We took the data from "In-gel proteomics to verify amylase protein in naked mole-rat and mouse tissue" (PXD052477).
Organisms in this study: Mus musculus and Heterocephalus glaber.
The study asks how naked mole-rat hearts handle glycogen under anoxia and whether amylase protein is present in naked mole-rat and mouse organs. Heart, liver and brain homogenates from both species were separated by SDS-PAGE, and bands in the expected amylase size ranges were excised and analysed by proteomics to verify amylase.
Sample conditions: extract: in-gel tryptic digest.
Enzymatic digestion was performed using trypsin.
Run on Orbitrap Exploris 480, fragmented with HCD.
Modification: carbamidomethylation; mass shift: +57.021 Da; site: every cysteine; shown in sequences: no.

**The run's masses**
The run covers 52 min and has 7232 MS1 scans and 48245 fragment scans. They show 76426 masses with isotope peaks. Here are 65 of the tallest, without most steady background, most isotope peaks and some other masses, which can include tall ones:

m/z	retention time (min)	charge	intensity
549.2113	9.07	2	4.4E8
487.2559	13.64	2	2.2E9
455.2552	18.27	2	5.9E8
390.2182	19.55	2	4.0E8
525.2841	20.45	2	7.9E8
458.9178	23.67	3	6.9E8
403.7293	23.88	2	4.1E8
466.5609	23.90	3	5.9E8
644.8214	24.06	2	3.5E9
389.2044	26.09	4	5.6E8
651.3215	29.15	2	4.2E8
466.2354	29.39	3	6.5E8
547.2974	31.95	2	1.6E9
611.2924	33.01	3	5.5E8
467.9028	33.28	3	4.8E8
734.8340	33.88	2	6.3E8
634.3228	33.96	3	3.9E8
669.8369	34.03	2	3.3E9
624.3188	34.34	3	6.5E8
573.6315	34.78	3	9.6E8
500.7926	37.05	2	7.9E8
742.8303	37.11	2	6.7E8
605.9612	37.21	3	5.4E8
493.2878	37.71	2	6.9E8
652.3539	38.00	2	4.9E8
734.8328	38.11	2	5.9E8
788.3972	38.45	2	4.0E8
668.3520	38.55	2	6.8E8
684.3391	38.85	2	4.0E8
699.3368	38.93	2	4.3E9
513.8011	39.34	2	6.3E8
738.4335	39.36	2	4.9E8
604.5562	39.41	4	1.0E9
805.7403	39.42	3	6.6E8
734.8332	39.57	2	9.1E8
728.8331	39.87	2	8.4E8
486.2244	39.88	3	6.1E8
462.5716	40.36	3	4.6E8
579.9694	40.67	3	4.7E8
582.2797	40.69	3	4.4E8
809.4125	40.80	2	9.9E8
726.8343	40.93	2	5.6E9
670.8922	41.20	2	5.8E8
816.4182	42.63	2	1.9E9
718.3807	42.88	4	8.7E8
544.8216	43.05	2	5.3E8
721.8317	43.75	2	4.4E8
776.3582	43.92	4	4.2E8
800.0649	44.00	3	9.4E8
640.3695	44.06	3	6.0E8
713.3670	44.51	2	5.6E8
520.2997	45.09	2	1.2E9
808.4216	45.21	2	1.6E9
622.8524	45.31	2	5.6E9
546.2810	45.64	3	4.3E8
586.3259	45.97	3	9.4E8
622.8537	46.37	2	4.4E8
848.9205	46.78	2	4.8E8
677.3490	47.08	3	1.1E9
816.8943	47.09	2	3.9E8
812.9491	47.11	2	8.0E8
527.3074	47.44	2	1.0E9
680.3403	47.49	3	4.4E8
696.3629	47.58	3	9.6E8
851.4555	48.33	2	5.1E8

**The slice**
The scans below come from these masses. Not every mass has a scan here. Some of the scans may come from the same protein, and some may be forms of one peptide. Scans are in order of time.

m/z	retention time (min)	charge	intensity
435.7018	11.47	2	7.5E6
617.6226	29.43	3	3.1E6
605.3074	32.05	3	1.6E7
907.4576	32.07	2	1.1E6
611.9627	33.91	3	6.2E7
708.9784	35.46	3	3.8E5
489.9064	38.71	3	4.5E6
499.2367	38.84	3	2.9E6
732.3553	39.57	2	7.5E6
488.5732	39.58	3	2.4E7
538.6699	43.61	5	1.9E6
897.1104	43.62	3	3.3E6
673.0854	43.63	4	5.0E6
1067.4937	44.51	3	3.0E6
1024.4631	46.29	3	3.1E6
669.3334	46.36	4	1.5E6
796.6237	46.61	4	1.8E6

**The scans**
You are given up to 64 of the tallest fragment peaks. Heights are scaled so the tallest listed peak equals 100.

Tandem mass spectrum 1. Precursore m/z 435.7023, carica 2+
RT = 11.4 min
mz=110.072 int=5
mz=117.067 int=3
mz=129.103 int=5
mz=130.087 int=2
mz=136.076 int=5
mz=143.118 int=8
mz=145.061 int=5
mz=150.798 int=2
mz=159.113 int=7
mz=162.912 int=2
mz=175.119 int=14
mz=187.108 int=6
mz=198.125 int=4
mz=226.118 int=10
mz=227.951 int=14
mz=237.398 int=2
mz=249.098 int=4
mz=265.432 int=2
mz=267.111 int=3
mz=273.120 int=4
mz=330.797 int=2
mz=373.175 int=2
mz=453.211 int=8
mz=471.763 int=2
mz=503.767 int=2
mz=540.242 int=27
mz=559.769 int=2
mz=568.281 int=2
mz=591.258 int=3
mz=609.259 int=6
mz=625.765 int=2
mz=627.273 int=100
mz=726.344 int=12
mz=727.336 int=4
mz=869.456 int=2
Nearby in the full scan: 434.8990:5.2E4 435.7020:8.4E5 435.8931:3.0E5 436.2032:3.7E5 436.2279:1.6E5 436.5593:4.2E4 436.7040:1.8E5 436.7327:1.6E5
Suggested sequence: GSVSSYDR
Certainty: 99%
Protein: Protein kinase C and casein kinase substrate in neurons protein 1 (Pacsin1, Q61644, Mus musculus)
Fragment annotation:
- 627.273: y5
- 540.242: y4
- 175.119: y1
- 726.344: y6
- 226.118: b3-H2O
- 453.211: y3
- 159.113: internal SV-CO
- 609.259: y5-H2O
- 187.108: internal SV
- 145.061: b2
- 136.076: immonium Y
- 273.120: y2-NH3
- 117.067: a2

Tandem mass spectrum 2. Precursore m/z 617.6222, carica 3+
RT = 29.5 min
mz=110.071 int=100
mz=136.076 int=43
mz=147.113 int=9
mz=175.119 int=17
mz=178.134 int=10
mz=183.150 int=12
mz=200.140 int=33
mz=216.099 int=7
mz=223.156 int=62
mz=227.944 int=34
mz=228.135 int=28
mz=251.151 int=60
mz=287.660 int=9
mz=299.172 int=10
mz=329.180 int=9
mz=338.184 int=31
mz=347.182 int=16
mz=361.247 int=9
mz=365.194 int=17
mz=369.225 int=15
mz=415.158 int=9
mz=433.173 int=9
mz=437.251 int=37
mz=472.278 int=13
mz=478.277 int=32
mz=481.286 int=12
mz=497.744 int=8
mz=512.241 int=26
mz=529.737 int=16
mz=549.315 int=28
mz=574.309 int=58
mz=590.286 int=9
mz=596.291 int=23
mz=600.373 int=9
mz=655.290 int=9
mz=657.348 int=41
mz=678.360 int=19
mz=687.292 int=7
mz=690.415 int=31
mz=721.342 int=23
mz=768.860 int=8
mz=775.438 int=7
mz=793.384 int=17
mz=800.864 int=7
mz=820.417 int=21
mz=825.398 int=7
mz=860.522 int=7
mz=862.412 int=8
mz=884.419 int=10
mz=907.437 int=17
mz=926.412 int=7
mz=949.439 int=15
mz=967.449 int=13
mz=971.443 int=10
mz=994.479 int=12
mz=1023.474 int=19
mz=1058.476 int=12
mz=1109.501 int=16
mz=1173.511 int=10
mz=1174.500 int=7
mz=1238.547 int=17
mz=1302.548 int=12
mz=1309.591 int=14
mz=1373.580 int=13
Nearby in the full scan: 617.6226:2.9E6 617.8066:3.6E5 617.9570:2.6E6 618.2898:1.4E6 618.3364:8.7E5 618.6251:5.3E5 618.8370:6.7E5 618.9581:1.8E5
Suggested sequence: HLNLAEN(deam)SSYM(ox)HVYR
Certainty: 99%
Protein: Protein kinase C and casein kinase substrate in neurons protein 1 (Pacsin1, Q61644, Mus musculus)
Fragment annotation:
- 110.071: immonium H
- 223.156: a2
- 251.151: b2
- 574.309: y4
- 136.076: immonium Y
- 657.348: y5-CH4SO
- 437.251: y3
- 200.140: internal LN-CO
- 478.277: b4
- 338.184: y2
- 549.315: b5
- 228.135: internal LN
- 721.342: y5
- 596.291: prec-CH4SO^3
- 678.360: b6
- 793.384: b7
- 175.119: y1
- 1238.547: y10-CH4SO
- 365.194: b3
- 907.437: y7-CH4SO
- 347.182: b3-H2O
- 1109.501: y9-CH4SO
- 529.737: y8^2
- 949.439: b9-H2O
- 1309.591: y11-CH4SO
- 967.449: b9
- 1373.580: y11
- 1302.548: y10
- 1058.476: y8
- 994.479: y8-CH4SO
- 1173.511: y9
- 299.172: internal NLA
- 971.443: y7
- 884.419: y6
- 287.660: y4^2
- 655.290: y11-CH4SO^2
- 862.412: b8-H2O
- 497.744: y8-CH4SO^2
- 768.860: y13-CH4SO^2
- 800.864: y13^2
- 687.292: y11^2

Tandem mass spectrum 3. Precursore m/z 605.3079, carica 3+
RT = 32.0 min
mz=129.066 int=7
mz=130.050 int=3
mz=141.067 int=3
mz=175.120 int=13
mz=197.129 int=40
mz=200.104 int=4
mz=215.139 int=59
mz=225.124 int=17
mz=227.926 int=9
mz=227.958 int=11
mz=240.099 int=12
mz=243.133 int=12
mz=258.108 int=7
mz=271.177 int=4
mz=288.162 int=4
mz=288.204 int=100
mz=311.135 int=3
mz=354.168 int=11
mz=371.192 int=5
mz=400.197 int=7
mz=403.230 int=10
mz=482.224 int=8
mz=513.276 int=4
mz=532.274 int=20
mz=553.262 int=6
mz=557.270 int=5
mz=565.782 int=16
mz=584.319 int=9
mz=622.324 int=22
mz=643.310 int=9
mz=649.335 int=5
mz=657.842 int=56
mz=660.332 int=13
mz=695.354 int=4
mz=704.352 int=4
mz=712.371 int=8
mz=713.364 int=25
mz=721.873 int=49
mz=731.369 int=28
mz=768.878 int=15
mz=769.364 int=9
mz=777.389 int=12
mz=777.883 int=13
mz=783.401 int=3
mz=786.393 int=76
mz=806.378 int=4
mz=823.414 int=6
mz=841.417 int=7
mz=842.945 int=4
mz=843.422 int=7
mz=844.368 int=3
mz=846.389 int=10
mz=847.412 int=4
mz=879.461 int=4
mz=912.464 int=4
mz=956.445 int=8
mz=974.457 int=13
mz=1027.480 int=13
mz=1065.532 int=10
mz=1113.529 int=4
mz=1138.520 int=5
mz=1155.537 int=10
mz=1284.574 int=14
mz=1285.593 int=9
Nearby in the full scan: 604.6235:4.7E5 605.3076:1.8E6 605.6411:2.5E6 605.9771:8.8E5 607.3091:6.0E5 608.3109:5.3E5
Suggested sequence: ELEQAIRGADAQEDLR
Certainty: 99%
Protein: Protein kinase C and casein kinase substrate in neurons protein 1 (Pacsin1, Q61644, Mus musculus)
Fragment annotation:
- 288.204: y2
- 786.393: y14^2
- 215.139: a2
- 657.842: y12^2
- 721.873: y13^2
- 731.369: y6
- 713.364: y6-H2O
- 622.324: y11^2
- 532.274: y4
- 225.124: b2-H2O
- 565.782: y10^2
- 974.457: y9
- 777.883: y14-NH3^2
- 175.120: y1
- 660.332: y5
- 243.133: b2
- 240.099: internal EQ-H2O
- 777.389: y14-H2O^2
- 354.168: b3-H2O
- 846.389: y7
- 403.230: y3
- 1065.532: b10-H2O
- 643.310: y5-NH3
- 482.224: b4-H2O
- 956.445: y9-H2O
- 129.066: internal GA
- 400.197: internal RGAD
- 258.108: internal EQ
- 553.262: b5-H2O
- 557.270: y10-NH3^2
- 371.192: internal LEQ
- 649.335: y12-NH3^2
- 271.177: y2-NH3
- 1113.529: y10-NH3
- 879.461: b8-H2O
- 200.104: internal QA

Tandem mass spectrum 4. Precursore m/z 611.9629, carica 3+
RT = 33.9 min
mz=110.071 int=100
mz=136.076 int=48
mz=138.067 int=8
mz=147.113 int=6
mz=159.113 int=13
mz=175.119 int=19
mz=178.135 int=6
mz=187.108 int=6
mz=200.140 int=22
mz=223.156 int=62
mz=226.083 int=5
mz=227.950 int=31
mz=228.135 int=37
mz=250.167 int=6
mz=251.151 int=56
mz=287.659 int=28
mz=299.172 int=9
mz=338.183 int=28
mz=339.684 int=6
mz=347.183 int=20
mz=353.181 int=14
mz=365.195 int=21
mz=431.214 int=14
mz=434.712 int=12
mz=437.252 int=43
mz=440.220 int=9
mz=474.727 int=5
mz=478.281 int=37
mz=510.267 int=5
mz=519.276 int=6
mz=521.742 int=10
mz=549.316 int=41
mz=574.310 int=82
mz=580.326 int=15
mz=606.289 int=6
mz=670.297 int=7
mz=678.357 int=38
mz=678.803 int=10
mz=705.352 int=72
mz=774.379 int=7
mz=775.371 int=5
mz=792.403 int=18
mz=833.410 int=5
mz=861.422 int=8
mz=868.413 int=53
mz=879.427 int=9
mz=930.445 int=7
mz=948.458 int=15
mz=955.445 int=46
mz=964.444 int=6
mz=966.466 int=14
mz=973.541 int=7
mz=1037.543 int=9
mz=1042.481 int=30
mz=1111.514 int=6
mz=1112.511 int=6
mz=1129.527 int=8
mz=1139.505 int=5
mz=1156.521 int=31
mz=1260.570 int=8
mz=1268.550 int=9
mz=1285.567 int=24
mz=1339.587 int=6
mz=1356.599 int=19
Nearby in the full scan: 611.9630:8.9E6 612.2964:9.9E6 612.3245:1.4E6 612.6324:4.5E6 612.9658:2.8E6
Compared with scan 2, the neutral mass is about 16.98 Da lighter. Shared peaks include that scan's b4, b5, b6, y1, y2, y3, y4 and y4^2. Shifted by that mass, divided by the ion's charge: that scan's y9 to 1156.521, y10 to 1285.567, y11 to 1356.599, y11^2 to 678.803.
Suggested sequence: HLNLAENSSYMHVYR
Certainty: 99%
Protein: Protein kinase C and casein kinase substrate in neurons protein 1 (Pacsin1, Q61644, Mus musculus)
Fragment annotation:
- 110.071: immonium H
- 574.310: y4
- 705.352: y5
- 223.156: a2
- 251.151: b2
- 868.413: y6
- 136.076: immonium Y
- 955.445: y7
- 437.252: y3
- 549.316: b5
- 678.357: b6
- 478.281: b4
- 228.135: internal LN
- 1156.521: y9
- 1042.481: y8
- 287.659: y4^2
- 338.183: y2
- 1285.567: y10
- 200.140: internal LN-CO
- 365.195: b3
- 347.183: b3-H2O
- 1356.599: y11
- 175.119: y1
- 792.403: b7
- 948.458: b9-H2O
- 966.466: b9
- 431.214: b8-H2O^2
- 353.181: y5^2
- 434.712: y6^2
- 521.742: y8^2
- 678.803: y11^2
- 440.220: b8^2
- 1268.550: y10-NH3
- 299.172: internal NLA
- 879.427: b8
- 861.422: b8-H2O
- 1129.527: b10
- 1260.570: b11
- 670.297: y11-NH3^2
- 1112.511: b10-NH3
- 606.289: prec-NH3^3
- 339.684: b6^2
- 1339.587: y11-NH3
- 1111.514: b10-H2O
- 1139.505: y9-NH3
- 775.371: b7-NH3
- 474.727: b9-H2O^2

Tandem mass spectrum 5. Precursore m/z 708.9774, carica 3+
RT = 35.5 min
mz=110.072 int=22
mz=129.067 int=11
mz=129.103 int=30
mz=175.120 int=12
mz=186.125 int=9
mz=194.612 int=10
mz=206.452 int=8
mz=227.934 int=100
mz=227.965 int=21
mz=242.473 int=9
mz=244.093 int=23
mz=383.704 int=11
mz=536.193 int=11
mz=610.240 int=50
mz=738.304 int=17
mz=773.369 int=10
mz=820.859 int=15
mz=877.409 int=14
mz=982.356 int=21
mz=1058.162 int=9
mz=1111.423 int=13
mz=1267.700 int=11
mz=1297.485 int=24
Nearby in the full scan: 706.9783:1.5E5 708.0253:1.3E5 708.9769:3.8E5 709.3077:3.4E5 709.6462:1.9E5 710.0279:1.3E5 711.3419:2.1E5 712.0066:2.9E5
Suggested sequence: AGDELTKLGEEDEQGW(diox)CR
Certainty: 40%
Protein: Protein kinase C and casein kinase substrate in neurons protein 1 (Pacsin1, Q61644, Mus musculus), if the peptide is right
Fragment annotation:
- 610.240: y4
- 1297.485: y10
- 244.093: b3
- 738.304: y5
- 1111.423: y8
- 175.120: y1
- 129.067: b2
- 536.193: y3-NH3

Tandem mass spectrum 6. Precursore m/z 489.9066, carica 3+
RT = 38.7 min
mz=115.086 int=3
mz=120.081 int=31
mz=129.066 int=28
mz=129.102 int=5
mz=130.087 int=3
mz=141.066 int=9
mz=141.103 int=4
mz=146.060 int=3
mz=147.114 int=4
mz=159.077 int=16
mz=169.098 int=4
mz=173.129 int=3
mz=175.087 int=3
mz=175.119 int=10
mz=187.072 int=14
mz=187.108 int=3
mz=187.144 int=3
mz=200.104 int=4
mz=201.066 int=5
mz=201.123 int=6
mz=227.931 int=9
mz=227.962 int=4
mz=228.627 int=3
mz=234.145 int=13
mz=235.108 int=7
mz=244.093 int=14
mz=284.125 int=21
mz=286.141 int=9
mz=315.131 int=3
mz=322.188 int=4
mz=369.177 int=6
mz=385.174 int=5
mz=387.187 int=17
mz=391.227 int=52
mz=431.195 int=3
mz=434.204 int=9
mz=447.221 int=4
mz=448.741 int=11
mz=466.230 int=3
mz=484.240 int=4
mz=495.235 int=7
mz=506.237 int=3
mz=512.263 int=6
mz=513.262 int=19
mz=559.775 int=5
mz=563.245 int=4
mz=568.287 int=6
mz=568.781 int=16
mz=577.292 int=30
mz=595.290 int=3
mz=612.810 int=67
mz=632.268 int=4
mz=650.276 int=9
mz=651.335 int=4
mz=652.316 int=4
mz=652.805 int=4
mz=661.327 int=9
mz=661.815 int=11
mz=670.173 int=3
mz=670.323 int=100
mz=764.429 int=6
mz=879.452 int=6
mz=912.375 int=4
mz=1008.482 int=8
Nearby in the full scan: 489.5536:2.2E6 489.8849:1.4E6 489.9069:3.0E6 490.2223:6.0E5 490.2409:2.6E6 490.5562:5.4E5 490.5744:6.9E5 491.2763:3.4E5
Suggested sequence: GADAQEDLRW(kyn)FR
Certainty: 90%
Protein: Protein kinase C and casein kinase substrate in neurons protein 1 (Pacsin1, Q61644, Mus musculus)
Fragment annotation:
- 670.323: y10^2
- 612.810: y9^2
- 391.227: y5^2
- 120.081: immonium F
- 577.292: y8^2
- 129.066: b2
- 513.262: y7^2
- 568.781: y8-NH3^2
- 159.077: internal AD-CO
- 187.072: internal AD
- 244.093: b3
- 661.815: y10-NH3^2
- 448.741: y6^2
- 175.119: y1
- 1008.482: y7-NH3
- 495.235: y3-NH3
- 512.263: y3
- 568.287: y8-H2O^2
- 879.452: y6-NH3
- 322.188: y2
- 447.221: y10^3
- 200.104: internal AQ
- 651.335: y4-NH3
- 315.131: b4

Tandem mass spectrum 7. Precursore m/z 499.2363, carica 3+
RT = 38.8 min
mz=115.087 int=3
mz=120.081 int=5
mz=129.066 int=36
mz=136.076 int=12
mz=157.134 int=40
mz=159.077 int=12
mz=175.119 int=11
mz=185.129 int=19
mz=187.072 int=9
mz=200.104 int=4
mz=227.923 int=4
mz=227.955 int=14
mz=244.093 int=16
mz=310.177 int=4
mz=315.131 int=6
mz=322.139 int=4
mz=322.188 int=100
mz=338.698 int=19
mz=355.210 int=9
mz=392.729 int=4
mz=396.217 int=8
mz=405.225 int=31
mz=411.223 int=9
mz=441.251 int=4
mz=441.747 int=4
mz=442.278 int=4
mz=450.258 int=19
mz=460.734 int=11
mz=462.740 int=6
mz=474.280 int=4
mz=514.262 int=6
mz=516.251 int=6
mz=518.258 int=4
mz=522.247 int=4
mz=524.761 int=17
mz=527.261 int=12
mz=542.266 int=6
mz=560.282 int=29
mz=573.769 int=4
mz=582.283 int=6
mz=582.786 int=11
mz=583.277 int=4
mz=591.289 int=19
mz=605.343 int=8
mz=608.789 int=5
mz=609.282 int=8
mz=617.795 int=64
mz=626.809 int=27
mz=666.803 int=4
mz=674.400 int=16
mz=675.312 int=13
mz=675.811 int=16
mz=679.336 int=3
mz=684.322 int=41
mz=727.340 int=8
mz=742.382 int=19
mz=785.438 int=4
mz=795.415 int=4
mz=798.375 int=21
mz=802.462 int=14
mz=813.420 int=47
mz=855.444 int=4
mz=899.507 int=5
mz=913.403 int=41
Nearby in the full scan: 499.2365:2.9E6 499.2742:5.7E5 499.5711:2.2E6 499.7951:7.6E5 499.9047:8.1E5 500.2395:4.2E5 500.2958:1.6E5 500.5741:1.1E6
Against scan 6, this peptide measures about 27.99 Da heavier. Shared peaks include that scan's b2, b3, b4, y1 and y2. Moved by the same mass, divided by the ion's charge: scan 6's y5^2 to 405.225, y6^2 to 462.740, y7^2 to 527.261, y8^2 to 591.289, y9^2 to 626.809.
Suggested sequence: GADAQEDLRW(diox)FR
Certainty: 90%
Protein: Protein kinase C and casein kinase substrate in neurons protein 1 (Pacsin1, Q61644, Mus musculus)
Fragment annotation:
- 322.188: y2
- 684.322: y10^2
- 129.066: b2
- 405.225: y5^2
- 626.809: y9^2
- 591.289: y8^2
- 675.811: y10-NH3^2
- 244.093: b3
- 675.312: y10-H2O^2
- 527.261: y7^2
- 159.077: internal AD-CO
- 175.119: y1
- 187.072: internal AD
- 582.283: y8-H2O^2
- 514.262: internal EDLR
- 315.131: b4
- 462.740: y6^2
- 120.081: immonium F
- 518.258: y7-H2O^2
- 522.247: y3-H2O
- 200.104: internal AQ
- 679.336: y4-NH3

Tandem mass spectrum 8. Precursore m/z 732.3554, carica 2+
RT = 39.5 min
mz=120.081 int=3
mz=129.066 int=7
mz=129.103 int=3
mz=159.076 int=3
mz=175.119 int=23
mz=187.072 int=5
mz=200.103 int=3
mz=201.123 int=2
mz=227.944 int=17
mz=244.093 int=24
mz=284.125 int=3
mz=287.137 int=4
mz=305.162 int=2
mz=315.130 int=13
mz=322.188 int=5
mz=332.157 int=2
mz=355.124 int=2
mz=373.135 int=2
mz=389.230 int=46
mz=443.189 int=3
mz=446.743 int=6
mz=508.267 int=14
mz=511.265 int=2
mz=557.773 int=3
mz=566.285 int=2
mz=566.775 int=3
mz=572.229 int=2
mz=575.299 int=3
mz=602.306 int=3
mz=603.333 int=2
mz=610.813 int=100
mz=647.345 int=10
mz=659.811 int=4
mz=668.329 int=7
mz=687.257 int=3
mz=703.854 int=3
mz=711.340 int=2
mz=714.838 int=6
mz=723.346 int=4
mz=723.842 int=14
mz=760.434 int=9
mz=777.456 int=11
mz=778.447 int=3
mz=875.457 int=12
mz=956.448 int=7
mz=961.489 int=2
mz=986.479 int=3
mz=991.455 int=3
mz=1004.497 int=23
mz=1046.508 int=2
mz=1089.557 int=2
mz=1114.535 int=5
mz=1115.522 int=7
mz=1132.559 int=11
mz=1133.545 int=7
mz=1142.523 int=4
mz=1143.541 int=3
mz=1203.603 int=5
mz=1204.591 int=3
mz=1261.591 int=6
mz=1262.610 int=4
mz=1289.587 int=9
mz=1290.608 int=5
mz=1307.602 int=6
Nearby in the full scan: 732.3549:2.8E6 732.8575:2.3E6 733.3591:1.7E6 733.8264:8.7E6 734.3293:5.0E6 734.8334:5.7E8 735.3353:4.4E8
Relative to scan 6, this peptide measures about 4.00 Da lighter. Recurring here: that scan's b2, b3, b4, y1 and y2. Moved by the same mass, divided by the ion's charge: scan 6's y3 to 508.267, y6^2 to 446.743, y7^2 to 511.265, y8^2 to 575.299, y9^2 to 610.813.
Suggested sequence: GADAQEDLRWFR
Certainty: 99%
Protein: Protein kinase C and casein kinase substrate in neurons protein 1 (Pacsin1, Q61644, Mus musculus)
Fragment annotation:
- 610.813: y9^2
- 244.093: b3
- 1004.497: y7-NH3
- 175.119: y1
- 508.267: y3
- 723.842: prec-NH3^2
- 315.130: b4
- 875.457: y6-NH3
- 1132.559: y8-NH3
- 777.456: y5
- 647.345: y4-NH3
- 760.434: y5-NH3
- 1289.587: b11
- 956.448: b9
- 129.066: b2
- 668.329: y10^2
- 446.743: y6^2
- 1261.591: a11
- 1203.603: y9-NH3
- 187.072: internal AD
- 322.188: y2
- 1114.535: a10
- 723.346: prec-H2O^2
- 1142.523: b10
- 659.811: y10-NH3^2
- 287.137: a4
- 159.076: internal AD-CO
- 602.306: y9-NH3^2
- 443.189: b5
- 200.103: internal AQ
- 575.299: y8^2
- 120.081: immonium F
- 687.257: b7
- 566.775: y8-NH3^2
- 355.124: internal QED-H2O
- 373.135: internal QED
- 511.265: y7^2
- 566.285: y8-H2O^2
- 572.229: b6
- 305.162: y2-NH3

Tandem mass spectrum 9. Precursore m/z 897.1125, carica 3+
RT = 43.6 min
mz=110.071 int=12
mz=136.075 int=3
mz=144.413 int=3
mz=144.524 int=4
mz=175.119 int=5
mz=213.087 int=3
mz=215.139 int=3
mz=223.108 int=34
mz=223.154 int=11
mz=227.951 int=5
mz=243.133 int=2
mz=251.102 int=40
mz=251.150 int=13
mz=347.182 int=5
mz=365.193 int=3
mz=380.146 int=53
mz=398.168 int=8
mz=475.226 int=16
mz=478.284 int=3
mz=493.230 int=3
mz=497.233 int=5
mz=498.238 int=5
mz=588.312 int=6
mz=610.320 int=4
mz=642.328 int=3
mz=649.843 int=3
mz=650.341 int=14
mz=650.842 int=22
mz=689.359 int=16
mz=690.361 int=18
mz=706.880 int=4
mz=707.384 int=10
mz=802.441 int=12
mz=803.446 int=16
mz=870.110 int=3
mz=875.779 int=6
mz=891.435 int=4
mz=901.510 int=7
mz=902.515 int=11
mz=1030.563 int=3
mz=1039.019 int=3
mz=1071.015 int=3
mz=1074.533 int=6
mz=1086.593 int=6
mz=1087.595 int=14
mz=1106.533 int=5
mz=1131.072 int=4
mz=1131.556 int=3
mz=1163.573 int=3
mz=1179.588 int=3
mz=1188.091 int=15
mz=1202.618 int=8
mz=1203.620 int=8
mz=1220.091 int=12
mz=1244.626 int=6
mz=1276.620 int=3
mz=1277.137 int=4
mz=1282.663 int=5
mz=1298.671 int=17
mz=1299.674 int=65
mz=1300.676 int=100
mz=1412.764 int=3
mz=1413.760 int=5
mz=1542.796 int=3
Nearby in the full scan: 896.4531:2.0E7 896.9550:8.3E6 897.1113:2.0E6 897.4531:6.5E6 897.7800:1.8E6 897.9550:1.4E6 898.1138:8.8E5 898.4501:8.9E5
Compared with scan 2, the neutral mass is about 838.47 Da heavier. Recurring here: scan 2's b2, b3, b4 and y1. Shifted by that mass, divided by the ion's charge: that scan's y11^2 to 1106.533 (y18^2 here), y13^2 to 1220.091 (y20^2 here).
Suggested sequence: HLNLAENSSYM(ox)HVYRELEQAIR
Certainty: 90%
Protein: Protein kinase C and casein kinase substrate in neurons protein 1 (Pacsin1, Q61644, Mus musculus)
Fragment annotation:
- 475.226: b9-NH3^2
- 1188.091: y20-CH4SO^2
- 251.150: b2
- 1220.091: y20^2
- 110.071: immonium H
- 223.154: a2
- 707.384: y11^2
- 1074.533: y18-CH4SO^2
- 875.779: prec-CH4SO^3
- 1244.626: y21-CH4SO^2
- 1413.760: y11
- 1106.533: y18^2
- 347.182: b3-H2O
- 175.119: y1
- 891.435: prec-NH3^3
- 1276.620: y21^2
- 1071.015: y17^2
- 365.193: b3
- 1542.796: y12-H2O
- 136.075: immonium Y
- 478.284: b4

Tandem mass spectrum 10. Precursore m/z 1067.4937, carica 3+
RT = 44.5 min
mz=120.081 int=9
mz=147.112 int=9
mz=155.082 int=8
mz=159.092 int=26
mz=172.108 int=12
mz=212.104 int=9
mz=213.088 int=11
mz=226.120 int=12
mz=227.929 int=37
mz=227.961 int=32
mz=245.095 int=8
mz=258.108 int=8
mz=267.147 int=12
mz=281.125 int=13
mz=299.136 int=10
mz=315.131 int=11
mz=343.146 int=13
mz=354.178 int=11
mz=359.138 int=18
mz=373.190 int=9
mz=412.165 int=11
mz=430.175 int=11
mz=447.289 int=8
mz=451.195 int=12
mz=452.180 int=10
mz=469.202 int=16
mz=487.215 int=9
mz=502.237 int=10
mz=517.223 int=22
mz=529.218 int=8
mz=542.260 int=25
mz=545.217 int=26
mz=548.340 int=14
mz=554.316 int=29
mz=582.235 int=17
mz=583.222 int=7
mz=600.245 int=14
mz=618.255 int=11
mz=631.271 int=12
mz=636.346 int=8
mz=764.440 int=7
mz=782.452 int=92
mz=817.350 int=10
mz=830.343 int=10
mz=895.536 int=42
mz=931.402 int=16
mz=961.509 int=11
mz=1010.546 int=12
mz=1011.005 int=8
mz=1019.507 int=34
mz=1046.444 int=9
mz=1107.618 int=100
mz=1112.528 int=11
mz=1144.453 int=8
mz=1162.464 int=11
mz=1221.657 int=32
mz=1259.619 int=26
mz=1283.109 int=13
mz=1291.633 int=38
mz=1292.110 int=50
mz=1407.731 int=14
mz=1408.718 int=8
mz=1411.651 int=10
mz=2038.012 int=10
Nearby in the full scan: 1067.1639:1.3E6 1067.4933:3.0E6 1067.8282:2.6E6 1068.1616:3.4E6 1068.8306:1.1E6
Suggested sequence: STSGPGMPM(ox)NWPQFEEWNPDLPHTTAKK as its M+1 isotope
Certainty: 75%
Other possibilities: STSGPGMPMNW(ox)PQFEEWNPDLPHTTAKK as its M+1 isotope (10%)
Positional isomers that this scan does not fully resolve.
Protein: Protein kinase C and casein kinase substrate in neurons protein 1 (Pacsin1, Q61644, Mus musculus)
Fragment annotation (first sequence):
- 1107.618: y10
- 782.452: y7
- 895.536: y8
- 1019.507: y17^2
- 1221.657: y11
- 554.316: y10^2
- 159.092: immonium W
- 545.217: internal PM(ox)NW
- 359.138: internal PM(ox)N
- 469.202: b6-H2O
- 1407.731: y12
- 600.245: b7-H2O
- 548.340: y5
- 1283.109: y21-NH3^2
- 343.146: internal GPGM
- 226.120: internal PQ
- 631.271: internal PQFEE
- 213.088: internal PD
- 315.131: b4-H2O
- 1162.464: b11
- 618.255: b7
- 430.175: internal EWN
- 299.136: internal SGPG
- 817.350: internal PQFEEW
- 2038.012: y17
- 487.215: b6
- 212.104: internal NP
- 120.081: immonium F
- 147.112: y1
- 1144.453: b11-H2O
- 258.108: b3-H2O
- 636.346: internal PHTTAK
- 1011.005: y17-NH3^2
- 155.082: internal GP
- 245.095: internal PM(ox)
- 447.289: y4
- 764.440: y7-H2O

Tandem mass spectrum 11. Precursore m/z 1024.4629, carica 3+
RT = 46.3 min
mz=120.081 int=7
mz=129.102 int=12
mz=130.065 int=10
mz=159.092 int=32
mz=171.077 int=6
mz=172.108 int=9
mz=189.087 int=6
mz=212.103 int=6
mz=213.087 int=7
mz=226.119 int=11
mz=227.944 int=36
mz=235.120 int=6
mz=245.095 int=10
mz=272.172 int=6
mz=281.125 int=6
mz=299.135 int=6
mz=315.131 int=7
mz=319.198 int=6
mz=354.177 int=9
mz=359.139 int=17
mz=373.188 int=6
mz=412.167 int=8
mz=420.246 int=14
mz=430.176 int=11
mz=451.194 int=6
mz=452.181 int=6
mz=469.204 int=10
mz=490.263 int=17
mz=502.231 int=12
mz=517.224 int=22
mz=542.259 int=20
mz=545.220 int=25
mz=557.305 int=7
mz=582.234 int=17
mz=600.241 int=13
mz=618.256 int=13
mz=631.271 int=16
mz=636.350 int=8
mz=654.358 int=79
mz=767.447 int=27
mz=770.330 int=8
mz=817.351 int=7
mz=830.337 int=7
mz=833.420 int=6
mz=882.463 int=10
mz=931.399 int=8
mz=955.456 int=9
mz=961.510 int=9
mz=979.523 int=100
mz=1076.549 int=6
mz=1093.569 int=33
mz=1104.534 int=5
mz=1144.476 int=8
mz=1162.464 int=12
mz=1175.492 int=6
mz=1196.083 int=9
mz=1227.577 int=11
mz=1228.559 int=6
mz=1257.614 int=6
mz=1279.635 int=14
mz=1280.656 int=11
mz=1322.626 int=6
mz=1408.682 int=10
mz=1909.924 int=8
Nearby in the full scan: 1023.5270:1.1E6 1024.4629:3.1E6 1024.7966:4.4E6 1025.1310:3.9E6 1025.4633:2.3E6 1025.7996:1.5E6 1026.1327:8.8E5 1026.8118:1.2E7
Suggested sequence: STSGPGMPM(ox)NWPQFEEWNPDLPHTTAK
Certainty: 99%
Protein: Protein kinase C and casein kinase substrate in neurons protein 1 (Pacsin1, Q61644, Mus musculus)
Fragment annotation:
- 979.523: y9
- 654.358: y6
- 1093.569: y10
- 159.092: immonium W
- 767.447: y7
- 545.220: internal PM(ox)NW
- 359.139: internal PM(ox)N
- 490.263: y9^2
- 631.271: internal PQFEE
- 420.246: y4
- 1279.635: y11
- 618.256: b7
- 600.241: b7-H2O
- 502.231: internal PQFE
- 1162.464: b11
- 129.102: y1-H2O
- 430.176: internal EWN
- 1227.577: y20^2
- 226.119: internal PQ
- 469.204: b6-H2O
- 1408.682: y12
- 245.095: internal PM(ox)
- 882.463: y8
- 955.456: y16^2
- 961.510: y9-H2O
- 636.350: y6-H2O
- 1144.476: b11-H2O
- 770.330: internal PM(ox)NWPQ
- 1909.924: y16
- 120.081: immonium F
- 817.351: internal PQFEEW
- 557.305: y5
- 213.087: internal PD
- 315.131: b4-H2O
- 373.188: internal PQF
- 171.077: b2-H2O
- 235.120: internal PH
- 299.135: internal SGPG
- 319.198: y3
- 189.087: b2
- 1076.549: y10-NH3
- 212.103: internal NP

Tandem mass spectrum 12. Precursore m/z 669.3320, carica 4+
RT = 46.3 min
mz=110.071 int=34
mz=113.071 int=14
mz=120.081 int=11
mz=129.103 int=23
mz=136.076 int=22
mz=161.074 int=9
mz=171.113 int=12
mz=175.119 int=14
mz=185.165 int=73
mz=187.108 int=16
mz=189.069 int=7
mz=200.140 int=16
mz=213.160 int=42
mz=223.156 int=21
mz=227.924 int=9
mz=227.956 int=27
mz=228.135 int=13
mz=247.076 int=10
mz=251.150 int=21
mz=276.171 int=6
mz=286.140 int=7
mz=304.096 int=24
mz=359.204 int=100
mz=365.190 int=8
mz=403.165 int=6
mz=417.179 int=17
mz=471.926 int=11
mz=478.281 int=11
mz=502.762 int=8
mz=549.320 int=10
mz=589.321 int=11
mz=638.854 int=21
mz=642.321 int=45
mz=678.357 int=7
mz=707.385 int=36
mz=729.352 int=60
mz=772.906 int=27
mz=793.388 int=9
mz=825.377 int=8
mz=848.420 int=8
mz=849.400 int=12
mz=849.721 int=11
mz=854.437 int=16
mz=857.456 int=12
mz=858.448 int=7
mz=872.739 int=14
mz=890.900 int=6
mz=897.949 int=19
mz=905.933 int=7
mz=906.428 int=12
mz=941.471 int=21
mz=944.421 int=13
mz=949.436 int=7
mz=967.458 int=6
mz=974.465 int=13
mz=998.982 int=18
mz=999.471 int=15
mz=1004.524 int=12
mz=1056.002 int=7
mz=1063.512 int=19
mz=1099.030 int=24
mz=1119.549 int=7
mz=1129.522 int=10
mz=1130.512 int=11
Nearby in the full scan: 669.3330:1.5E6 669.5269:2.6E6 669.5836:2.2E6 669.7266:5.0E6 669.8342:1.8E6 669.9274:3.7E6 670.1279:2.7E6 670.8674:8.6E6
Relative to scan 9, the neutral mass is about 15.02 Da lighter. Shared peaks include that scan's b2, b3, b4, y1 and y11^2. Shifted by that mass, divided by the ion's charge: that scan's y17^2 to 1063.512, y18^2 to 1099.030.
Suggested sequence: HLNLAEN(deam)SSYMHVYRELEQAIR
Certainty: 99%
Protein: Protein kinase C and casein kinase substrate in neurons protein 1 (Pacsin1, Q61644, Mus musculus)
Fragment annotation:
- 707.385: y11^2
- 110.071: immonium H
- 772.906: y12^2
- 1099.030: y18^2
- 136.076: immonium Y
- 251.150: b2
- 941.471: y15^2
- 638.854: y10^2
- 223.156: a2
- 897.949: y14^2
- 1063.512: y17^2
- 998.982: y16^2
- 854.437: y13^2
- 175.119: y1
- 478.281: b4
- 589.321: y9^2
- 471.926: y11^3
- 1130.512: b10
- 549.320: b5
- 793.388: b7
- 365.190: b3
- 949.436: b9-H2O
- 678.357: b6
- 967.458: b9

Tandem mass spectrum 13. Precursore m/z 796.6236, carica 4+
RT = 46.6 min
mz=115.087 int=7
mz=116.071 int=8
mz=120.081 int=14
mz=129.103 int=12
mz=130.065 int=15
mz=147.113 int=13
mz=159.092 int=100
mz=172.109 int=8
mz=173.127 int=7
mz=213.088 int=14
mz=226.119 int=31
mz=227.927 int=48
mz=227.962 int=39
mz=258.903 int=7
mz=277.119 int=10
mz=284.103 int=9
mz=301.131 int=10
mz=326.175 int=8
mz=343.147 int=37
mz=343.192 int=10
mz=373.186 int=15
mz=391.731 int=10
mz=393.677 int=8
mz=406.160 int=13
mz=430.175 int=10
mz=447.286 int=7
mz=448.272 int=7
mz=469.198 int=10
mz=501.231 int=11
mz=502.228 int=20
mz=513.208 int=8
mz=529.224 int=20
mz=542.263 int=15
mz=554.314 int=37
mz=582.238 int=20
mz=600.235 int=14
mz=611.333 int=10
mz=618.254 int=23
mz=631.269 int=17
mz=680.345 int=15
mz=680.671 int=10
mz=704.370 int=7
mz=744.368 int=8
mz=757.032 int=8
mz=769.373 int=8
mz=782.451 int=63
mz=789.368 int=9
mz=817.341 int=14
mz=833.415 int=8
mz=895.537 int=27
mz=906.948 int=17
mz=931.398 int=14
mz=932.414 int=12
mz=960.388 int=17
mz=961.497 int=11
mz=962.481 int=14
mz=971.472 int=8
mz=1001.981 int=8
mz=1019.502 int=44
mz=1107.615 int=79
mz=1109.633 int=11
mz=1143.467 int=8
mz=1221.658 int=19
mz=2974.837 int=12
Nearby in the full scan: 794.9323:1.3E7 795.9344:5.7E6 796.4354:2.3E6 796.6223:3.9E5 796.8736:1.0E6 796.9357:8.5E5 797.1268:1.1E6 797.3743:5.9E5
Suggested sequence: STSGPGMPMNWPQFEEWNPDLPHTTAKK
Certainty: 90%
Protein: Protein kinase C and casein kinase substrate in neurons protein 1 (Pacsin1, Q61644, Mus musculus)
Fragment annotation:
- 159.092: immonium W
- 1107.615: y10
- 782.451: y7
- 1019.502: y17^2
- 554.314: y10^2
- 226.119: internal PQ
- 895.537: y8
- 618.254: b7
- 502.228: internal PQFE
- 529.224: internal PMNW
- 1221.658: y11
- 960.388: b10
- 631.269: internal PQFEE
- 906.948: y15^2
- 373.186: internal PQF
- 120.081: immonium F
- 213.088: internal PD
- 147.113: y1
- 406.160: internal FEE
- 129.103: y1-H2O
- 430.175: internal EWN
- 391.731: y7^2
- 277.119: internal FE
- 301.131: internal NW
- 611.333: y11^2
- 469.198: b6-H2O
- 833.415: y14^2
- 513.208: internal WNPD
- 448.272: y8^2
- 704.370: y12^2
- 447.286: y4

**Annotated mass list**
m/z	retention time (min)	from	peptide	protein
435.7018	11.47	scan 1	GSVSSYDR	Pacsin1
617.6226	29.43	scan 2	HLNLAEN(deam)SSYM(ox)HVYR	Pacsin1
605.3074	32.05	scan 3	ELEQAIRGADAQEDLR	Pacsin1
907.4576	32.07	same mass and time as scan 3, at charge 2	ELEQAIRGADAQEDLR	Pacsin1
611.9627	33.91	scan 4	HLNLAENSSYMHVYR	Pacsin1
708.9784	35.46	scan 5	AGDELTKLGEEDEQGW(diox)CR (only a guess)	Pacsin1, if the peptide is right
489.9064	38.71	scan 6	GADAQEDLRW(kyn)FR	Pacsin1
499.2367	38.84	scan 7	GADAQEDLRW(diox)FR	Pacsin1
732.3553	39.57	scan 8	GADAQEDLRWFR	Pacsin1
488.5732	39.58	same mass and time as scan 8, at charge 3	GADAQEDLRWFR	Pacsin1
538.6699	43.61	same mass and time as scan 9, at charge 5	HLNLAENSSYM(ox)HVYRELEQAIR	Pacsin1
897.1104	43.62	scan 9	HLNLAENSSYM(ox)HVYRELEQAIR	Pacsin1
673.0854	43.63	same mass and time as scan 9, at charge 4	HLNLAENSSYM(ox)HVYRELEQAIR	Pacsin1
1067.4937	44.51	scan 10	STSGPGMPM(ox)NWPQFEEWNPDLPHTTAKK as its M+1 isotope (site uncertain)	Pacsin1
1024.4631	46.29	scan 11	STSGPGMPM(ox)NWPQFEEWNPDLPHTTAK	Pacsin1
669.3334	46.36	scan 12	HLNLAEN(deam)SSYMHVYRELEQAIR	Pacsin1
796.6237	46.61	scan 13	STSGPGMPMNWPQFEEWNPDLPHTTAKK	Pacsin1

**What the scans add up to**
- Scans 1, 2, 3, 4, 6, 7, 8, 9, 10, 11, 12 and 13: 7 peptides of Protein kinase C and casein kinase substrate in neurons protein 1 (Pacsin1, Q61644, Mus musculus). These scans cover residues 252-313 and 342-349 of its 441 residues. Scan 5 may belong here too.